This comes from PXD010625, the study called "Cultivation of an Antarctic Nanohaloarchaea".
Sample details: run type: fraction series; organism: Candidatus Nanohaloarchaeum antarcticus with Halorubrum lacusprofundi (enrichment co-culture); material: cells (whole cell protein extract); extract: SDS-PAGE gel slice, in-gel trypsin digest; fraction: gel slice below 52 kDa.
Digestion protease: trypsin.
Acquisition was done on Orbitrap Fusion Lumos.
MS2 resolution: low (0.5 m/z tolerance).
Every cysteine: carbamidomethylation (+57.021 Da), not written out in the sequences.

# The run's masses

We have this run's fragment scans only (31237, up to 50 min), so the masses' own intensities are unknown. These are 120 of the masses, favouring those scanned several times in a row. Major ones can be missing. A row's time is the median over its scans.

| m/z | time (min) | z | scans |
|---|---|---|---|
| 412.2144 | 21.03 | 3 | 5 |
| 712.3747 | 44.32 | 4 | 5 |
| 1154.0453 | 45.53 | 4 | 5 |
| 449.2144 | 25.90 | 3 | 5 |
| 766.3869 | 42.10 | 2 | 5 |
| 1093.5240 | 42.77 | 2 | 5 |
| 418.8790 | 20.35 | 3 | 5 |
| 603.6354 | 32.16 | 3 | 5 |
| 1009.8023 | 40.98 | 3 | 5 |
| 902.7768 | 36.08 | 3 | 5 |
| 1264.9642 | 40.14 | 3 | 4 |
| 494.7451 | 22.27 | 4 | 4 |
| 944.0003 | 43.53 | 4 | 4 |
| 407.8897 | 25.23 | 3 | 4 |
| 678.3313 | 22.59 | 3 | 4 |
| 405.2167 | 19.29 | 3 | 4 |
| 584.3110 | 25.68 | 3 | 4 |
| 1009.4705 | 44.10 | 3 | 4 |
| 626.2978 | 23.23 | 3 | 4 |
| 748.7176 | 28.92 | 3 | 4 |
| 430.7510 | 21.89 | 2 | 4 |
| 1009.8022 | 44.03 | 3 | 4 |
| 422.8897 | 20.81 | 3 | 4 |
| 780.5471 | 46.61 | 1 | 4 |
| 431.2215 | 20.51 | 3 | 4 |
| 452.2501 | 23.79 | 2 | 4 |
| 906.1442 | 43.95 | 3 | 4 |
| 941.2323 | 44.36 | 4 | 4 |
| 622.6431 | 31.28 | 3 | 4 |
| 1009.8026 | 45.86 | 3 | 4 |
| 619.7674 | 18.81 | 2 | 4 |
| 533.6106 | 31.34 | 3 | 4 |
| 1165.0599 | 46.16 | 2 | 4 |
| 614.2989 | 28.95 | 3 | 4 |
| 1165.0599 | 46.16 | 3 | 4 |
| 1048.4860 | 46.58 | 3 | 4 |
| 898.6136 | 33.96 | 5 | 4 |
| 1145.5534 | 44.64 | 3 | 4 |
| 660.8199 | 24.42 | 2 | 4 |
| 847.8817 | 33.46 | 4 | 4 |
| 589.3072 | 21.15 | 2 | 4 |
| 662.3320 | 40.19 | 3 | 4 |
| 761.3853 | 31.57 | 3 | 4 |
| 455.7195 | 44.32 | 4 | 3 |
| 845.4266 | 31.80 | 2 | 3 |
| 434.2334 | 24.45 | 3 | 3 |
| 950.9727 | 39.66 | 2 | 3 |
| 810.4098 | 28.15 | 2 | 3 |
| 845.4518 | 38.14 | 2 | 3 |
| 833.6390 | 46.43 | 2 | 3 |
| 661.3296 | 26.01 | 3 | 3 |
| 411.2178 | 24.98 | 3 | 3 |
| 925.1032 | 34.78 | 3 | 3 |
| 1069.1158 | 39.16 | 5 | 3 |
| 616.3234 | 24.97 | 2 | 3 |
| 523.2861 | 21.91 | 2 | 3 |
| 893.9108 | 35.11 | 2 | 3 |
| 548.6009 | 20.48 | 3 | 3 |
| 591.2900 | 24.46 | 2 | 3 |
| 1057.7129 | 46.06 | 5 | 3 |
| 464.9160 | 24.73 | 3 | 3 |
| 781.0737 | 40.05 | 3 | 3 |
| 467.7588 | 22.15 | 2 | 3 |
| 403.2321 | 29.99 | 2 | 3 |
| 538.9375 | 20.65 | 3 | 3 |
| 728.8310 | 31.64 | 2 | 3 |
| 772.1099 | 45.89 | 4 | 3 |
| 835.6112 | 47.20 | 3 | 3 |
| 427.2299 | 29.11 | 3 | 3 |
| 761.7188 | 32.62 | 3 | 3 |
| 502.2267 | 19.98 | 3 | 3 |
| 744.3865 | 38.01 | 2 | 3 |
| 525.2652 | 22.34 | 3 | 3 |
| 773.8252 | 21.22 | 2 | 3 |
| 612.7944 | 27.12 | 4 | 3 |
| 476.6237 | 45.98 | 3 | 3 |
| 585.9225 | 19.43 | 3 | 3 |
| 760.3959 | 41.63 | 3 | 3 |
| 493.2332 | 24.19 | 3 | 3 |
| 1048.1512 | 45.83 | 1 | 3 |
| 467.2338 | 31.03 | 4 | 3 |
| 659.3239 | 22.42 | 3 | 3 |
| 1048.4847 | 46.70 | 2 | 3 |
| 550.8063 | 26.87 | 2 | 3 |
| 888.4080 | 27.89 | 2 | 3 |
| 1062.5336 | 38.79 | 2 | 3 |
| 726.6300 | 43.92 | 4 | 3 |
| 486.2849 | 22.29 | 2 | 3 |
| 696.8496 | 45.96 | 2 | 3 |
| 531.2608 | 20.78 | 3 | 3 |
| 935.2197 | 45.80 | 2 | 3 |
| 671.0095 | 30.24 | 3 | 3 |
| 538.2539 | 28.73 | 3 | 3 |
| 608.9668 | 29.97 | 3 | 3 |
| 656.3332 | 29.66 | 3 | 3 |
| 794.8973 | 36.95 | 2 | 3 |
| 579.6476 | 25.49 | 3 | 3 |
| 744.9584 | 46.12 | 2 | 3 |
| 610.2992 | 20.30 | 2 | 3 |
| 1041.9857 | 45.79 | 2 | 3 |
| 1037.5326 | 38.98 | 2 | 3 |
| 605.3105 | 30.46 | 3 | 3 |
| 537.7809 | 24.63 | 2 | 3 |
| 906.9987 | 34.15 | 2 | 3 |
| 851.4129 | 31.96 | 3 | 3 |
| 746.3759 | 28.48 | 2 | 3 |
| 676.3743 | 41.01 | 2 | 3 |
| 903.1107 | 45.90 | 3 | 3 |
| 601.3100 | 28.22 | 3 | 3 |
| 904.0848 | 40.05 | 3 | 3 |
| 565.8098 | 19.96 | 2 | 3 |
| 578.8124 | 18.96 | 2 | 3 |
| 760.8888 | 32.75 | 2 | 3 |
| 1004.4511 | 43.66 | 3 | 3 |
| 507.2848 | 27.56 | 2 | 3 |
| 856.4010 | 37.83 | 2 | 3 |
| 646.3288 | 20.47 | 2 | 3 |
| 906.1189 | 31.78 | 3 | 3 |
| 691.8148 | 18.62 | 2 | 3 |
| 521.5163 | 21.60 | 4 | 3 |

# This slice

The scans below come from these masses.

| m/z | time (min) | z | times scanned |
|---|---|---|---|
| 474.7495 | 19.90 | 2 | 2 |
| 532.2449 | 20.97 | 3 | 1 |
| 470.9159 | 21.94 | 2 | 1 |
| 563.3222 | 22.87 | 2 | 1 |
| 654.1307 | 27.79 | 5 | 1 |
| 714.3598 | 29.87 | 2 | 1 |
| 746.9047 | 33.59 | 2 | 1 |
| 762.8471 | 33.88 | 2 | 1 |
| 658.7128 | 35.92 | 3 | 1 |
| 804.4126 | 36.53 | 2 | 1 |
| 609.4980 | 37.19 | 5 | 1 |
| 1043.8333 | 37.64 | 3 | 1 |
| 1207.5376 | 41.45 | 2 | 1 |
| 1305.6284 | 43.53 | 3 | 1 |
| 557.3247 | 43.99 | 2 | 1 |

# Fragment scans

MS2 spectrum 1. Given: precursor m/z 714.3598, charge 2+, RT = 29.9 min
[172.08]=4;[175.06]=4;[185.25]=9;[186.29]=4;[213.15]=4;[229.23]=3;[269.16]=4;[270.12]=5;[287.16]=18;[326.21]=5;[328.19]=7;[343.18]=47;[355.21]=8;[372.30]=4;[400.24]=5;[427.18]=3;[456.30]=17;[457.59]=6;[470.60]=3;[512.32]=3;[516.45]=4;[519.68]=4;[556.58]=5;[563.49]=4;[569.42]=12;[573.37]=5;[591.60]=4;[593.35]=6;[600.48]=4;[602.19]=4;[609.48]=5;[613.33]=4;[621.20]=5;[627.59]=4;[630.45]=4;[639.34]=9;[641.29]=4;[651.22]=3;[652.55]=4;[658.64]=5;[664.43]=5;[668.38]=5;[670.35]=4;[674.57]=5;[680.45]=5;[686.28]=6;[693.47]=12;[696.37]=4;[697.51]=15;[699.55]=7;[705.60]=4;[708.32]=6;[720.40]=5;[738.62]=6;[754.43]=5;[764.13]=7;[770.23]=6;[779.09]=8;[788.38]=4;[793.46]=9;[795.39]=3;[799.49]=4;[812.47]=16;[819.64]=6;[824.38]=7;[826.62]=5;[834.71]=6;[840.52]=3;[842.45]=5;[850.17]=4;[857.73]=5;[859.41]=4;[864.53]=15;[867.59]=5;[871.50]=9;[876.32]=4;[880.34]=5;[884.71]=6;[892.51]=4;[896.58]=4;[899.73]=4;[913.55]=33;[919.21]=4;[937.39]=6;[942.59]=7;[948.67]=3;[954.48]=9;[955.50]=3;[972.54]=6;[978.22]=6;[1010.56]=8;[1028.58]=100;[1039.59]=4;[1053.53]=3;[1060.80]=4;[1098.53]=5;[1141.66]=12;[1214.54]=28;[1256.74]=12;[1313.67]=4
Peptide: GNDIDTDQIIPAR (confidence 0.99)
Labelled peaks:
b2	172.08
y1	175.06
b3-18	269.16
b3-17	270.12
b3	287.16
y3-17	326.21
y3	343.18
a4	372.30
b4	400.24
y4	456.30
y5	569.42
y6-17	680.45
y6	697.51
y7	812.47
b8-17	842.45
b8	859.41
y8	913.55
b9-18	954.48
b9	972.54
y9-18	1010.56
y9	1028.58
y10	1141.66
y11	1256.74

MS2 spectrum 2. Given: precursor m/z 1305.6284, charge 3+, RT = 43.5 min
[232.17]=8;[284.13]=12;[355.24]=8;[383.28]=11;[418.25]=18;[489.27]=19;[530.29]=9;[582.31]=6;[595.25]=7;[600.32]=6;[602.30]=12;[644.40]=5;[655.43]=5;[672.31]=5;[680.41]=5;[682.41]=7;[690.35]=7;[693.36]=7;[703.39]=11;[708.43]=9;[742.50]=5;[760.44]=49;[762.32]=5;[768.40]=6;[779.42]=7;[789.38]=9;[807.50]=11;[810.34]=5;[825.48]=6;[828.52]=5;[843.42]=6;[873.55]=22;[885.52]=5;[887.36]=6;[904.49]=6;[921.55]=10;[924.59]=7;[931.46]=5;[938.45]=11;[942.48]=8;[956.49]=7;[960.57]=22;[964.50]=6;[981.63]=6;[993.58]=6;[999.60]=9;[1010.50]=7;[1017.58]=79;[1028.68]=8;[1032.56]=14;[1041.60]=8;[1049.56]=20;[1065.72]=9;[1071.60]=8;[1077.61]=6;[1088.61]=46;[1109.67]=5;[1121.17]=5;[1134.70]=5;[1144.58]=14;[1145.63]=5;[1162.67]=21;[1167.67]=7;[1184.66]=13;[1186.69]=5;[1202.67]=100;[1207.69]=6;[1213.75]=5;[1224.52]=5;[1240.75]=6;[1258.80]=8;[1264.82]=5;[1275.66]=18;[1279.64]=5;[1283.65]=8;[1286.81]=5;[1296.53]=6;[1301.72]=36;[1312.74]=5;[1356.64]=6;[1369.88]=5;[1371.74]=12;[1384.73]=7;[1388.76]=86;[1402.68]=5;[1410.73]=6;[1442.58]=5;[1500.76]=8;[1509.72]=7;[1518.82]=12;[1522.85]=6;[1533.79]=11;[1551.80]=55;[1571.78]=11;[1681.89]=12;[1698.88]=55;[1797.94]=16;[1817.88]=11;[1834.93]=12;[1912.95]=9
Peptide: YAGSTDLVNQILNEGDGSPADVFYSVNAGSLGTLAGEGR (confidence 0.99)
Labelled peaks:
y2	232.17
y4	418.25
y5	489.27
b6	595.25
y6	602.30
a7	680.41
b7-18	690.35
y7	703.39
b7	708.43
y8-18	742.50
y8	760.44
b8-18	789.38
b8	807.50
y9	873.55
b9-17	904.49
b9	921.55
y10-18	942.48
y10	960.57
y11-18	999.60
y11	1017.58
b10	1049.56
y12-17	1071.60
y12	1088.61
b11-18	1144.58
b11	1162.67
y13-18	1184.66
y13	1202.67
b12	1275.66
y14-18	1283.65
y14	1301.72
b13-18 or y15-17	1371.74
y15	1388.76
b14-18	1500.76
b14	1518.82
y16-18	1533.79
y16	1551.80
y17-17	1681.89
y17	1698.88
y18	1797.94
b18-17	1817.88
b18	1834.93
y19	1912.95

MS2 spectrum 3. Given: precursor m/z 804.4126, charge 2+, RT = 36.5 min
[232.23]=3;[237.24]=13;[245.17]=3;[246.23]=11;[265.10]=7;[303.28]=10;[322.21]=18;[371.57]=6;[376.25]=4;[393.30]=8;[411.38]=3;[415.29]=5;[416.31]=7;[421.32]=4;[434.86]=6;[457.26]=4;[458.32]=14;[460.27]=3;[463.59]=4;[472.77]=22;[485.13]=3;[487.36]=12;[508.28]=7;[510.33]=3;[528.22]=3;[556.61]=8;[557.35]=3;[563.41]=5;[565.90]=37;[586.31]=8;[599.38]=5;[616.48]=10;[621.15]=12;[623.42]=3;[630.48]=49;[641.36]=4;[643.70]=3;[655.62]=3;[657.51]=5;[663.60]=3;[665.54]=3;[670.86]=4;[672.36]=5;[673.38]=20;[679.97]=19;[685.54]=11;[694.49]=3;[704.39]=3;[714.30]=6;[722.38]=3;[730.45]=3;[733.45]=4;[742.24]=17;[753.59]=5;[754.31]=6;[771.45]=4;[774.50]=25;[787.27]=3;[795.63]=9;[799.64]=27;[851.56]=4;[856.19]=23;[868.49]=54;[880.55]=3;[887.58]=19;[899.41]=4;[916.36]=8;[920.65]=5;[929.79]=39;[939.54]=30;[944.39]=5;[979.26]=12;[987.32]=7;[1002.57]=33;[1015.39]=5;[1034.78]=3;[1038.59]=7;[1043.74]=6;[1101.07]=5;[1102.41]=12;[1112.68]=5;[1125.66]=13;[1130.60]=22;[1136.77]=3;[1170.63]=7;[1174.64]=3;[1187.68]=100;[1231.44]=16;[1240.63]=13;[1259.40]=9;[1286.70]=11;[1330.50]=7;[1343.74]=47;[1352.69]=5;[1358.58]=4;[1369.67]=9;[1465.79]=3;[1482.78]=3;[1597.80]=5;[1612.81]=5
Peptide: none found

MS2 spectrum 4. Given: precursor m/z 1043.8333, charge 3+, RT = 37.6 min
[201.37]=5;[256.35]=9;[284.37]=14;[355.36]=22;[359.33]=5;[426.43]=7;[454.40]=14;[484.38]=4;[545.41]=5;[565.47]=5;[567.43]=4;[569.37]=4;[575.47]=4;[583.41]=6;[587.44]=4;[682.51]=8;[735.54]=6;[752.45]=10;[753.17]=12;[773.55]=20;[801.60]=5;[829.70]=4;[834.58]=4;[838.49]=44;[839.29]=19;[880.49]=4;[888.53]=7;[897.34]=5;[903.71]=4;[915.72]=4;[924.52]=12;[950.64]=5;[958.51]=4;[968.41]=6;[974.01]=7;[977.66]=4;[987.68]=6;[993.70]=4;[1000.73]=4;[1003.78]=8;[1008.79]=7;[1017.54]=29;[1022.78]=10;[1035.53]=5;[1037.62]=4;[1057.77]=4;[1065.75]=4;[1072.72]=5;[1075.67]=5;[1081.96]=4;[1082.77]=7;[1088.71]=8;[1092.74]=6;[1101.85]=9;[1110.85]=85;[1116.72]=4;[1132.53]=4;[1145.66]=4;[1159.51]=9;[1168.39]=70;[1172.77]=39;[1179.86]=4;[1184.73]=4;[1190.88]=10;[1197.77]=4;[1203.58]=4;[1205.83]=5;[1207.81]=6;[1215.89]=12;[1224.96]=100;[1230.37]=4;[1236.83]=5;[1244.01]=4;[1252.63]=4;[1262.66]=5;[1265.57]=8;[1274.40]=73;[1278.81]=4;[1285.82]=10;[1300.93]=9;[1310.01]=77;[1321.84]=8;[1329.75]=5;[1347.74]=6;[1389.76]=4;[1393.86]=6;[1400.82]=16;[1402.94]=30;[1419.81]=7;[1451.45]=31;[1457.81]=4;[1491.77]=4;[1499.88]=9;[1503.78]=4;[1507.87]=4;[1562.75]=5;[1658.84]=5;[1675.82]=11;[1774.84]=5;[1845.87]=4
Peptide: EVPWAVIDGESVGDGDRQMTVDVEEQLR (confidence 0.99)
Labelled peaks:
y4	545.41
b5	583.41
b6	682.51
y12^2+	752.45
y6	773.55
y14^2+	838.49
y7	888.53
y16^2+	924.52
y17^2+	974.01
y8	987.68
y18^2+	1017.54
y19^2+	1081.96
y9	1088.71
y20-18^2+ or y20-17^2+	1101.85
y20^2+	1110.85
y21-17^2+ or y21-18^2+	1159.51
y21^2+	1168.39
y22-18^2+ or y22-17^2+	1215.89
y22^2+	1224.96
y23^2+	1274.40
y24-18^2+ or y24-17^2+	1300.93
y24^2+	1310.01
y11	1347.74
y25^2+	1402.94
y26^2+	1451.45
y12	1503.78
y14	1675.82

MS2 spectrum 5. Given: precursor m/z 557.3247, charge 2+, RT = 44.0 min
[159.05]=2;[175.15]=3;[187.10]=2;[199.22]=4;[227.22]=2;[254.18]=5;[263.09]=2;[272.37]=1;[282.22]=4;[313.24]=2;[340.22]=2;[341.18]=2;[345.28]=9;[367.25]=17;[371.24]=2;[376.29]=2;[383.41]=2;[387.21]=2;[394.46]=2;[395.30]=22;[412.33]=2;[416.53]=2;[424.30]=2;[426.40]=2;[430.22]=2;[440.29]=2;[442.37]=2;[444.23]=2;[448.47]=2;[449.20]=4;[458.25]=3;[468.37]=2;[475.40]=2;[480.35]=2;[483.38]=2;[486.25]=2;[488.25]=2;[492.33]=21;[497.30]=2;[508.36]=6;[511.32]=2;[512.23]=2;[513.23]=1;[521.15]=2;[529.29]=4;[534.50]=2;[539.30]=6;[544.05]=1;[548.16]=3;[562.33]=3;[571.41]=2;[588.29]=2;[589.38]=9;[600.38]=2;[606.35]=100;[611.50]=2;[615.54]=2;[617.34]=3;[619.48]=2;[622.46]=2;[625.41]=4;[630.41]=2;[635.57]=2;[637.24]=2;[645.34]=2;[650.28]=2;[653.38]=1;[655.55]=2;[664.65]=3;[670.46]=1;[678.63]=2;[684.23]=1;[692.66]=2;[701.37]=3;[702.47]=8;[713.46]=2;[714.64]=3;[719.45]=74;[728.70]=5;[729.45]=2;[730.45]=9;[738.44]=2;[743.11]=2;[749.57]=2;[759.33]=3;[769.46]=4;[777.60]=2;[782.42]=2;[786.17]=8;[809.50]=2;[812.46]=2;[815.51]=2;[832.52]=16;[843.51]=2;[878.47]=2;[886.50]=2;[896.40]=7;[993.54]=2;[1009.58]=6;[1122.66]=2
Peptide: [Gln->pyro-Glu]-QGILLNFGLR (confidence 0.99)
Labelled peaks:
y1	175.15
a3	254.18
b3	282.22
y3	345.28
a4	367.25
b4	395.30
y4	492.33
b5	508.36
y5-17	589.38
y5	606.35
y6-17	702.47
y6	719.45
b7	769.46
y7-17	815.51
y7	832.52

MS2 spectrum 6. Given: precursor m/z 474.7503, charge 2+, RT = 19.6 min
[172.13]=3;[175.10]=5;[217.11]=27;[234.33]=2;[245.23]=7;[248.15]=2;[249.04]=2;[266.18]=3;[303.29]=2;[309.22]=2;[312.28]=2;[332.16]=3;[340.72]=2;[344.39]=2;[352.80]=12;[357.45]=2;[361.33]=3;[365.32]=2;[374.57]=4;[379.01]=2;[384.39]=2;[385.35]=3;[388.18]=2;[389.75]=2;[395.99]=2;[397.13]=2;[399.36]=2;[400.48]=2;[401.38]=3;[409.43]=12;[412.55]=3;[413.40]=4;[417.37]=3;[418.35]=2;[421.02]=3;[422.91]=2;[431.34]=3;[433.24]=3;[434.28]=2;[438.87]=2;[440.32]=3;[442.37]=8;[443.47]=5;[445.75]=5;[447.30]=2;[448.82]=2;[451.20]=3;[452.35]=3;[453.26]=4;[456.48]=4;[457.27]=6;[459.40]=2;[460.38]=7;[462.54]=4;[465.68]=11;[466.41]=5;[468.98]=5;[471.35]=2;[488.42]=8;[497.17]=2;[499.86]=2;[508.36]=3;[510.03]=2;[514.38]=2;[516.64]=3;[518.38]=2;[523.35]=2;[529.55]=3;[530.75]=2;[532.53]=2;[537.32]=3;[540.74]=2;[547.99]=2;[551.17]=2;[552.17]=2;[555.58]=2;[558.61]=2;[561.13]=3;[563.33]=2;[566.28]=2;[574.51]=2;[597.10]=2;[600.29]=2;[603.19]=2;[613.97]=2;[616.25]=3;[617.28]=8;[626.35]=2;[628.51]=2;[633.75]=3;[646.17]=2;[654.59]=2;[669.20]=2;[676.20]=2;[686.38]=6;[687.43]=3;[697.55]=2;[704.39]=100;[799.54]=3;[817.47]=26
Peptide: MLSENAKR (confidence 0.98)
Labelled peaks:
y1	175.10
a2	217.11
b2	245.23
b3	332.16
y6^2+	352.80
y7^2+	409.43
p-18^2+	465.68
y4	488.42
y5	617.28
y6-18	686.38
y6	704.39
y7	817.47

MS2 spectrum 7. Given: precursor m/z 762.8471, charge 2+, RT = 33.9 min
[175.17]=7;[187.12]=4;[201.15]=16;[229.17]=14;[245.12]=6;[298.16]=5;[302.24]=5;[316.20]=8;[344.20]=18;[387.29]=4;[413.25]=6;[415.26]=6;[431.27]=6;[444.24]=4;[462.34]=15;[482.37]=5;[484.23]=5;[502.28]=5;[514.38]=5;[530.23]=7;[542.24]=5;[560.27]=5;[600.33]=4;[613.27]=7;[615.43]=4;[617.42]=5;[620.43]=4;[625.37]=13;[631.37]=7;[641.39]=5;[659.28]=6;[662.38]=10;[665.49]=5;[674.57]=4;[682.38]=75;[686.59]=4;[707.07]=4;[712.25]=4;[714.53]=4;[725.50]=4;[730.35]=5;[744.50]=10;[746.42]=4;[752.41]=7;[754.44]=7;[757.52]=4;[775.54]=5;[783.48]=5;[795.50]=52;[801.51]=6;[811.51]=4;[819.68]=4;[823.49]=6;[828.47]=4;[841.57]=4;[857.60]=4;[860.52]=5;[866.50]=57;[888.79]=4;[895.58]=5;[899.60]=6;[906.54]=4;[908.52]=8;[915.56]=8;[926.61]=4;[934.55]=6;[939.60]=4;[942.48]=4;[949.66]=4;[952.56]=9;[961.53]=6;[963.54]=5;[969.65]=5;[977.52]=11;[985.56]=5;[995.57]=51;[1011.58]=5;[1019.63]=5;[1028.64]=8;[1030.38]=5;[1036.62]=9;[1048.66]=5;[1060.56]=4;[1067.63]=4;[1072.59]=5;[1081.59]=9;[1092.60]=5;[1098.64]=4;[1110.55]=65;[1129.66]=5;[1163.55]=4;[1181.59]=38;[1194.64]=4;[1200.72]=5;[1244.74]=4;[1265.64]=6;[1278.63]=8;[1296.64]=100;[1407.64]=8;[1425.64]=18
Peptide: VEDADEALGYWTR (confidence 0.90)
Labelled peaks:
y1	175.17
a2	201.15
b2	229.17
a3	316.20
b3	344.20
a4	387.29
b4	415.26
y3-18	444.24
y3	462.34
a5	502.28
b5	530.23
y4	625.37
b6-18	641.39
b6	659.28
y5	682.38
b7-18	712.25
b7	730.35
y6	795.50
y7	866.50
y8-18	977.52
y8	995.57
y9-18	1092.60
y9	1110.55
y10-18	1163.55
y10	1181.59
y11-18	1278.63
y11	1296.64
y12-18	1407.64
y12	1425.64

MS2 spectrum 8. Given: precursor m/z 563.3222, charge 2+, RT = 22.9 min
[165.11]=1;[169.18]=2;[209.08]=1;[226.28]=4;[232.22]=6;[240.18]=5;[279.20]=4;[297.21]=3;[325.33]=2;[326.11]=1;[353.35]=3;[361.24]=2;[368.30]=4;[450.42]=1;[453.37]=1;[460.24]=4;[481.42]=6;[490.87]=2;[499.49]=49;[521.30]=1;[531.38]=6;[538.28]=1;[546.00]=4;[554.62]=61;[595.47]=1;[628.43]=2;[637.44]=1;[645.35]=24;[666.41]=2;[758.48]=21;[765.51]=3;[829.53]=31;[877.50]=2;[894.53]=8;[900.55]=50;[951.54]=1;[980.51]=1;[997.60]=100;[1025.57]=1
Peptide: KPAAINAVEGR (confidence 0.99)
Labelled peaks:
b2	226.28
y2	232.22
b3-18	279.20
b3	297.21
y3	361.24
b4	368.30
y4	460.24
b5	481.42
y10^2+	499.49
y5	531.38
p-18^2+	554.62
y6	645.35
b7	666.41
y7	758.48
b8	765.51
y8	829.53
b9	894.53
y9	900.55
b10	951.54
y10	997.60

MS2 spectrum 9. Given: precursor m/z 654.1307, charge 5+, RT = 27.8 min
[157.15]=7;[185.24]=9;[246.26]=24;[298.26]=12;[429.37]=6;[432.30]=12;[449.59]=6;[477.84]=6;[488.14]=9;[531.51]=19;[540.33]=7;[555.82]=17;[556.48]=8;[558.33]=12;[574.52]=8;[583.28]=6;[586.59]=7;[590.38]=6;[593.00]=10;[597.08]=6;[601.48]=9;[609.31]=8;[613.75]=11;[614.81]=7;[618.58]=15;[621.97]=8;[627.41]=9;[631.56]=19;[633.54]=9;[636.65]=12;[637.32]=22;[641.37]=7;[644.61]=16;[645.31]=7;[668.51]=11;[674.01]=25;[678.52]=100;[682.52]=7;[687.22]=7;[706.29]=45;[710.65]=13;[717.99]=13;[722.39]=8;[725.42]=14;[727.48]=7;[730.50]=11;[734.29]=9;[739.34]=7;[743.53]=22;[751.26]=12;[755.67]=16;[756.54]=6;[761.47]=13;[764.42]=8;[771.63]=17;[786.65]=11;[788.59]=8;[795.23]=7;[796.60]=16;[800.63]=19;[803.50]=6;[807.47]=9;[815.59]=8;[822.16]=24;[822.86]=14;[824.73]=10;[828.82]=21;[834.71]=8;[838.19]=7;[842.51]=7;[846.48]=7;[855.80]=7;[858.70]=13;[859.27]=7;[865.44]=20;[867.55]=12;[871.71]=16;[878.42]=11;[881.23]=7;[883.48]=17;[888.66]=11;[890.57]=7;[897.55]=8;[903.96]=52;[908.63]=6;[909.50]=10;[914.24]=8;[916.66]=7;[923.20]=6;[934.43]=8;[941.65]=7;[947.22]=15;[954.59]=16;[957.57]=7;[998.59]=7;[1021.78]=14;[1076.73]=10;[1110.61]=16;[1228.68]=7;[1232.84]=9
Peptide: SPLMEPESIEKLHKADDHVGVASAGHVADAR (confidence 0.99)
Labelled peaks:
b2	185.24
y2	246.26
b3	298.26
b4	429.37
y4	432.30
y10^2+	477.84
y5	531.51
b5-18	540.33
b5	558.33
y18^3+	593.00
b6-18	637.32
y6	668.51
y14^2+	674.01
y7	725.42
y8	796.60
y17^2+ or b23^3+	824.73
y24^3+	828.82
y25^3+ or b8	871.71
y9	883.48
y18^2+	888.66
b16^2+ or y26^3+	903.96
y27^3+	947.22
y10	954.59
y12	1110.61

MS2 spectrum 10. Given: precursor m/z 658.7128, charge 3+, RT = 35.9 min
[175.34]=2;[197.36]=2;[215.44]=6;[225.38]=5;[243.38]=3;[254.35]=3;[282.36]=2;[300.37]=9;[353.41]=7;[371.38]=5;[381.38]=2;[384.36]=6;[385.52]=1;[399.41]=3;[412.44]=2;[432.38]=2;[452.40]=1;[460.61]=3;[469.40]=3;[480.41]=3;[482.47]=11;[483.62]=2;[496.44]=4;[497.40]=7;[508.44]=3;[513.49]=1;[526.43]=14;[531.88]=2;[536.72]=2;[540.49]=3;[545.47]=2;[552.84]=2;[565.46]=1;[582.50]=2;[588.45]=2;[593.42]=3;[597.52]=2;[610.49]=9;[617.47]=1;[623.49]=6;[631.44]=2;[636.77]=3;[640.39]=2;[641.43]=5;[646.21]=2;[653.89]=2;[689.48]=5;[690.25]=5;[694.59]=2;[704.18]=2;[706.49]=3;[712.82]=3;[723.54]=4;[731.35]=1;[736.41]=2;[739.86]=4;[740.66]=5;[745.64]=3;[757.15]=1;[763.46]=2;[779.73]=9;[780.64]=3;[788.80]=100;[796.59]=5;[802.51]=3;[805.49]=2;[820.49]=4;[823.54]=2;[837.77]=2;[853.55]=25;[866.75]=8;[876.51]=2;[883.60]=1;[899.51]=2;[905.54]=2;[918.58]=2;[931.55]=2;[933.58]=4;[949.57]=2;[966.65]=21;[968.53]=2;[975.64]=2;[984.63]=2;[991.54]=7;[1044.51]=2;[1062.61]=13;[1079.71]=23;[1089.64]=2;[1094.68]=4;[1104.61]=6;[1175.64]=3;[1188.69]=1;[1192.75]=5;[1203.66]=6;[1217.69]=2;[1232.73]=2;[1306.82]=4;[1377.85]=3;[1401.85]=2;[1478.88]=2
Peptide: ELGVPTANILLGGEKPPLR (confidence 0.90)
Labelled peaks:
y1	175.34
b3	300.37
y4	482.47
y4 iso1	483.62
b5	496.44
y15^3+	526.43
y10^2+	540.49
y5-17	593.42
y5	610.49
a7	640.39
y12^2+	653.89
y13^2+	689.48
y15-18^2+	779.73
y15^2+	788.80
y7	796.59
y8	853.55
y17^2+	866.75
y9	966.65
y10-17	1062.61
y10	1079.71
y11	1192.75
y12	1306.82
y13	1377.85

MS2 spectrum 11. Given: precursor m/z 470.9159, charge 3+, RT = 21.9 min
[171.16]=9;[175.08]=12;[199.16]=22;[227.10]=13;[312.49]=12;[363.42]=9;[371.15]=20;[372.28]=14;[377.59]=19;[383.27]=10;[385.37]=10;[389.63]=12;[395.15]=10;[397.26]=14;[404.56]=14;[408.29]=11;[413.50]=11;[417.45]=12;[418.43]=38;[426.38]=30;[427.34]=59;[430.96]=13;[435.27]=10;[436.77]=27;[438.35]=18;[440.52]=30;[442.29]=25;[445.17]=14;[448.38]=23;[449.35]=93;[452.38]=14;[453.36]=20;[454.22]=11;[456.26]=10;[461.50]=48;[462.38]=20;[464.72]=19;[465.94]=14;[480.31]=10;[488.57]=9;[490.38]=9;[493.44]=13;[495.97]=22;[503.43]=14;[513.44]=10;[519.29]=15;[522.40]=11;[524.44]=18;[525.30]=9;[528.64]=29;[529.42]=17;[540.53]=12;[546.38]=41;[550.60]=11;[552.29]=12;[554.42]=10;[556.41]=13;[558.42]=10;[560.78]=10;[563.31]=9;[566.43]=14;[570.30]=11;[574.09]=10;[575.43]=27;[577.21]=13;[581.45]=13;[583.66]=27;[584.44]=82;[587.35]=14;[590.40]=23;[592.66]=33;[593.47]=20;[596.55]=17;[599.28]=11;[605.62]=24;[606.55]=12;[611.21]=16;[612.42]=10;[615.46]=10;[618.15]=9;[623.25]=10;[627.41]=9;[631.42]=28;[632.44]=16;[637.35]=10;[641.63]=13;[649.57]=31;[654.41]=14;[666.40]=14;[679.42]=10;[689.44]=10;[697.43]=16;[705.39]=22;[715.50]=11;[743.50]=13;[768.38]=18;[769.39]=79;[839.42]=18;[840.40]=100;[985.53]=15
Peptide: LLQATDHGGGQSVK (confidence 0.99)
Labelled peaks:
y8^2+	385.37
b4	426.38
y4	461.50
y4 iso1	462.38
y10^2+	493.44
y6	575.43
b12^2+	583.66
y12^2+	592.66
y13^2+	649.57
y8	769.39
y10	985.53

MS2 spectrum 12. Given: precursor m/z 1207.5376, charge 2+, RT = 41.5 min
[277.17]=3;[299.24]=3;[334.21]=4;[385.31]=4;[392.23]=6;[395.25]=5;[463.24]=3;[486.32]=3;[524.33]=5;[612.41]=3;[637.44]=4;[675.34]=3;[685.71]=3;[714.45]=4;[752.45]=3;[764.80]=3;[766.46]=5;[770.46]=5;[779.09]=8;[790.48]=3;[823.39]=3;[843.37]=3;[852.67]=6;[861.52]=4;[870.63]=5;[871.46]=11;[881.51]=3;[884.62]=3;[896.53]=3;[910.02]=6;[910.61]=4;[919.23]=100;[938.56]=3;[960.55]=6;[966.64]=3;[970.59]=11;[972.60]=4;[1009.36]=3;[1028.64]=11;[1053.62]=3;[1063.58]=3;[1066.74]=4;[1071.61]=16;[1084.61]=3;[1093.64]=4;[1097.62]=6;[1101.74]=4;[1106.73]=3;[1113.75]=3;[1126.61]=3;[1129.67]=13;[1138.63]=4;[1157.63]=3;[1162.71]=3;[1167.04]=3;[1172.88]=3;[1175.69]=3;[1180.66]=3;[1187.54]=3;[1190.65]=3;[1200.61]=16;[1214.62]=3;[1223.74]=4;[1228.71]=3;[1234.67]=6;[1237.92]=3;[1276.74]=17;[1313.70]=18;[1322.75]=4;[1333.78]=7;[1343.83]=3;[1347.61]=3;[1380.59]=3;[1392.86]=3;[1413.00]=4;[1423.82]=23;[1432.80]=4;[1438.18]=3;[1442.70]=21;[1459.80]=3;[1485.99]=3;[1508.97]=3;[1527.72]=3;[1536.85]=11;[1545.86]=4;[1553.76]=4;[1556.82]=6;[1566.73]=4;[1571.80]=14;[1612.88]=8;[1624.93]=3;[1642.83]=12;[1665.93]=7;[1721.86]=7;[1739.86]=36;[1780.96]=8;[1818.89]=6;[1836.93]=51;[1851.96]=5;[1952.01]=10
Peptide: DAFEDPPAEELETVTRFGEFD (confidence 0.99)
Labelled peaks:
b3	334.21
y3-18	392.23
b4	463.24
b6	675.34
y6-18	752.45
y6	770.46
b8	843.37
y7	871.46
y16^2+	919.23
y8	970.59
b9	972.60
y9-18	1053.62
y9	1071.61
y10	1200.61
b11	1214.62
y11	1313.70
y12	1442.70
y13-18	1553.76
y13	1571.80
y14	1642.83
y15-18	1721.86
y15	1739.86
y16-18	1818.89
y16	1836.93
y17	1952.01

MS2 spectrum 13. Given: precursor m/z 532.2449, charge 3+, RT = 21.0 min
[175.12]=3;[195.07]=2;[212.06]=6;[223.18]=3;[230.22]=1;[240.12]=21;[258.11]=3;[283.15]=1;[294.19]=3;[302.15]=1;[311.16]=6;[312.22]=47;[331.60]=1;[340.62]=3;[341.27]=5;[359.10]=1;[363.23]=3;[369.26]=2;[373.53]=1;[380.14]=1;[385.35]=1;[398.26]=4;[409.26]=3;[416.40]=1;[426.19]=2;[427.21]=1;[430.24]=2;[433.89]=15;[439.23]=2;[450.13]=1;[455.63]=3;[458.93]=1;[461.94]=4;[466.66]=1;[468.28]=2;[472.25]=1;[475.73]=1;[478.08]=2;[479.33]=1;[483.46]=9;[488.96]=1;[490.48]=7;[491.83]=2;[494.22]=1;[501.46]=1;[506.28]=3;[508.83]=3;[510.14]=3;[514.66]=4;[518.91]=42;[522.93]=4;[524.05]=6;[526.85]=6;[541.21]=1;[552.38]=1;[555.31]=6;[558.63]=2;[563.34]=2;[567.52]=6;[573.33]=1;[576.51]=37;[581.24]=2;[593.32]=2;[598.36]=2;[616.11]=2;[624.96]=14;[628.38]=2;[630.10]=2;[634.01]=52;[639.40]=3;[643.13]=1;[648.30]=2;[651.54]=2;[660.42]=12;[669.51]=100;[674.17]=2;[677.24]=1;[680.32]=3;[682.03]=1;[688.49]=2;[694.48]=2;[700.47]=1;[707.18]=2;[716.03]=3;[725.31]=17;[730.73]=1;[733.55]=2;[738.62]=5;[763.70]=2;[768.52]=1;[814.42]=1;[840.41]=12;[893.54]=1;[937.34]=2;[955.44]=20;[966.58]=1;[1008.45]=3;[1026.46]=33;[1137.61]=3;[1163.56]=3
Peptide: EQADDGLADRPDHR (confidence 0.99)
Labelled peaks:
y1	175.12
b2-18	240.12
b2	258.11
y2-18	294.19
b3-18	311.16
y2	312.22
y6^2+	398.26
y3-18	409.26
b4-18	426.19
y7^2+	433.89
y13-18^3+	483.46
y8^2+	490.48
y4-18	506.28
y9^2+	518.91
y10^2+	576.51
y11-18^2+	624.96
y11^2+	634.01
y12-18^2+	660.42
y12^2+	669.51
y5	680.32
y13-17^2+	725.31

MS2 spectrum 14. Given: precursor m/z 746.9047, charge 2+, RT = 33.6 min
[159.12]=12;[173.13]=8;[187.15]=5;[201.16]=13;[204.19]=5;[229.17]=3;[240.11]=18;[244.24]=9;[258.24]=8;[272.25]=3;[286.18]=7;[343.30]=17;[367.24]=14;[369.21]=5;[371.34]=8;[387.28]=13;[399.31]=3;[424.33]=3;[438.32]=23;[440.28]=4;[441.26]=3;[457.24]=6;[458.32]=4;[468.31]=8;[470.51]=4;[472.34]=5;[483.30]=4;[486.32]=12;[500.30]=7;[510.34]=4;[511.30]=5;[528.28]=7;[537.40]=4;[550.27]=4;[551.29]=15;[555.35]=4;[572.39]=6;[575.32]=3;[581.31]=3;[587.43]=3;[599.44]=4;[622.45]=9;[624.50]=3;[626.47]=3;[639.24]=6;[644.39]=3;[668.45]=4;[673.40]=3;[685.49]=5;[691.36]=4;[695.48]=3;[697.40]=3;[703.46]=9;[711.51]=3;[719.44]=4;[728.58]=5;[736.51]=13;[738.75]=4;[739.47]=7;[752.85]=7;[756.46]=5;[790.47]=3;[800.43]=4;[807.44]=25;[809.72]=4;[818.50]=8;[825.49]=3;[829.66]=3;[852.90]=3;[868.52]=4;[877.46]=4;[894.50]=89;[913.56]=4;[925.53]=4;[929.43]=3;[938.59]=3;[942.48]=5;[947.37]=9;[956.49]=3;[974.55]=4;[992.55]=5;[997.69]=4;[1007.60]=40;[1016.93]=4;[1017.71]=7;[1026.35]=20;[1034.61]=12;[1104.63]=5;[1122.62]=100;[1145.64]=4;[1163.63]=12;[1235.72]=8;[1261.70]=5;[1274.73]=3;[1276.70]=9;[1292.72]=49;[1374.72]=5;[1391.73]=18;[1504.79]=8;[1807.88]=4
Peptide: VTGIDISANALAYGK (confidence 0.99)
Labelled peaks:
a2	173.13
y2-17	187.15
b2	201.16
y2	204.19
b3-18	240.11
b3	258.24
a4	343.30
y3	367.24
b4	371.34
y4	438.32
b5-18	468.31
b5	486.32
y5	551.29
b6-18	581.31
b6	599.44
y6	622.45
b7-18	668.45
y14^2+	697.40
y7-17	719.44
y7	736.51
b8-18	739.47
y8-17	790.47
y8	807.44
y9-17	877.46
y9	894.50
b10-17	925.53
b10	942.48
y10	1007.60
y11-18	1104.63
y11	1122.62
y12	1235.72
a13	1261.70
y13-18	1274.73
y13	1292.72

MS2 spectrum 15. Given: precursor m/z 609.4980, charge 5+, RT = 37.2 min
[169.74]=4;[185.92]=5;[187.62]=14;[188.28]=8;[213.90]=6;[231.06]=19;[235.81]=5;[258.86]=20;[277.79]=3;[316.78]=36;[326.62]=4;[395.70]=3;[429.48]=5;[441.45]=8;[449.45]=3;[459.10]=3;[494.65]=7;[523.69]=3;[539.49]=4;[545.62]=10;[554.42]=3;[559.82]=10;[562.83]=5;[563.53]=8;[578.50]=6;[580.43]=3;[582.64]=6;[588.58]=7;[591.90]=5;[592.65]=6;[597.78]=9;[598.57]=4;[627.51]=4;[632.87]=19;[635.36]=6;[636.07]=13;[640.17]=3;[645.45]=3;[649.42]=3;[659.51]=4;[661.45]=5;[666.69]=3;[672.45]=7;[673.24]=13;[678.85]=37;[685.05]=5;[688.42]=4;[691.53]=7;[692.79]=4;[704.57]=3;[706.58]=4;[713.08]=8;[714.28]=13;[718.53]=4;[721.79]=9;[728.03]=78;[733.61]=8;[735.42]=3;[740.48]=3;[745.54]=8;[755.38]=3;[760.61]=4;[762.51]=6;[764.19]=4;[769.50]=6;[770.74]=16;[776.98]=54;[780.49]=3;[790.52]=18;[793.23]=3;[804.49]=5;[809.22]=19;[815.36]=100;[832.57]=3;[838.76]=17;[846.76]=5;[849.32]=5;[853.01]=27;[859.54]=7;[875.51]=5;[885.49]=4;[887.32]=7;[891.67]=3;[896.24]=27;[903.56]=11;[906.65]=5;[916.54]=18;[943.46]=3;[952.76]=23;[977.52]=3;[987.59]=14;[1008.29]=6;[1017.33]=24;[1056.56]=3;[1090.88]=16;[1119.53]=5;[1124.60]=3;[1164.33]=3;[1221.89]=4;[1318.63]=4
Peptide: AWETLDFFEIDHLATEHAGNLSGGQRK with an M+1 precursor (confidence 0.90); alternatively AWETLDFFEIDHLATEHAGN[Deamidated]LSGGQRK (confidence 0.05)
Labelled peaks under the best match:
y6^2+	316.78
y17^3+	597.78
y7	745.54
y16^2+	838.76
y8	859.54
y17^2+	896.24
y9	916.54
y18^2+	952.76
y10	987.59
y19^2+	1017.33
y20^2+	1090.88
y11	1124.60
y21^2+	1164.33

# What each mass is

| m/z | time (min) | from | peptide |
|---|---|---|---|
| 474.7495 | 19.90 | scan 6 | MLSENAKR |
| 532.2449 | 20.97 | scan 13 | EQADDGLADRPDHR |
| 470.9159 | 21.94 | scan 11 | LLQATDHGGGQSVK |
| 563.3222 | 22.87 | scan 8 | KPAAINAVEGR |
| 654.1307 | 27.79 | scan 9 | SPLMEPESIEKLHKADDHVGVASAGHVADAR |
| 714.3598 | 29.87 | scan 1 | GNDIDTDQIIPAR |
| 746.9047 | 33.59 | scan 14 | VTGIDISANALAYGK |
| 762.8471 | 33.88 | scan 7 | VEDADEALGYWTR |
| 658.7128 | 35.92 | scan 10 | ELGVPTANILLGGEKPPLR |
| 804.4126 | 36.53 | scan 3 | not assigned |
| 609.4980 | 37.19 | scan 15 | AWETLDFFEIDHLATEHAGNLSGGQRK with an M+1 precursor |
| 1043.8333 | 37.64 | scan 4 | EVPWAVIDGESVGDGDRQMTVDVEEQLR |
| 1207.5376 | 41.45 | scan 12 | DAFEDPPAEELETVTRFGEFD |
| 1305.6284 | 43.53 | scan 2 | YAGSTDLVNQILNEGDGSPADVFYSVNAGSLGTLAGEGR |
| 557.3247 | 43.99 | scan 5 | [Gln->pyro-Glu]-QGILLNFGLR |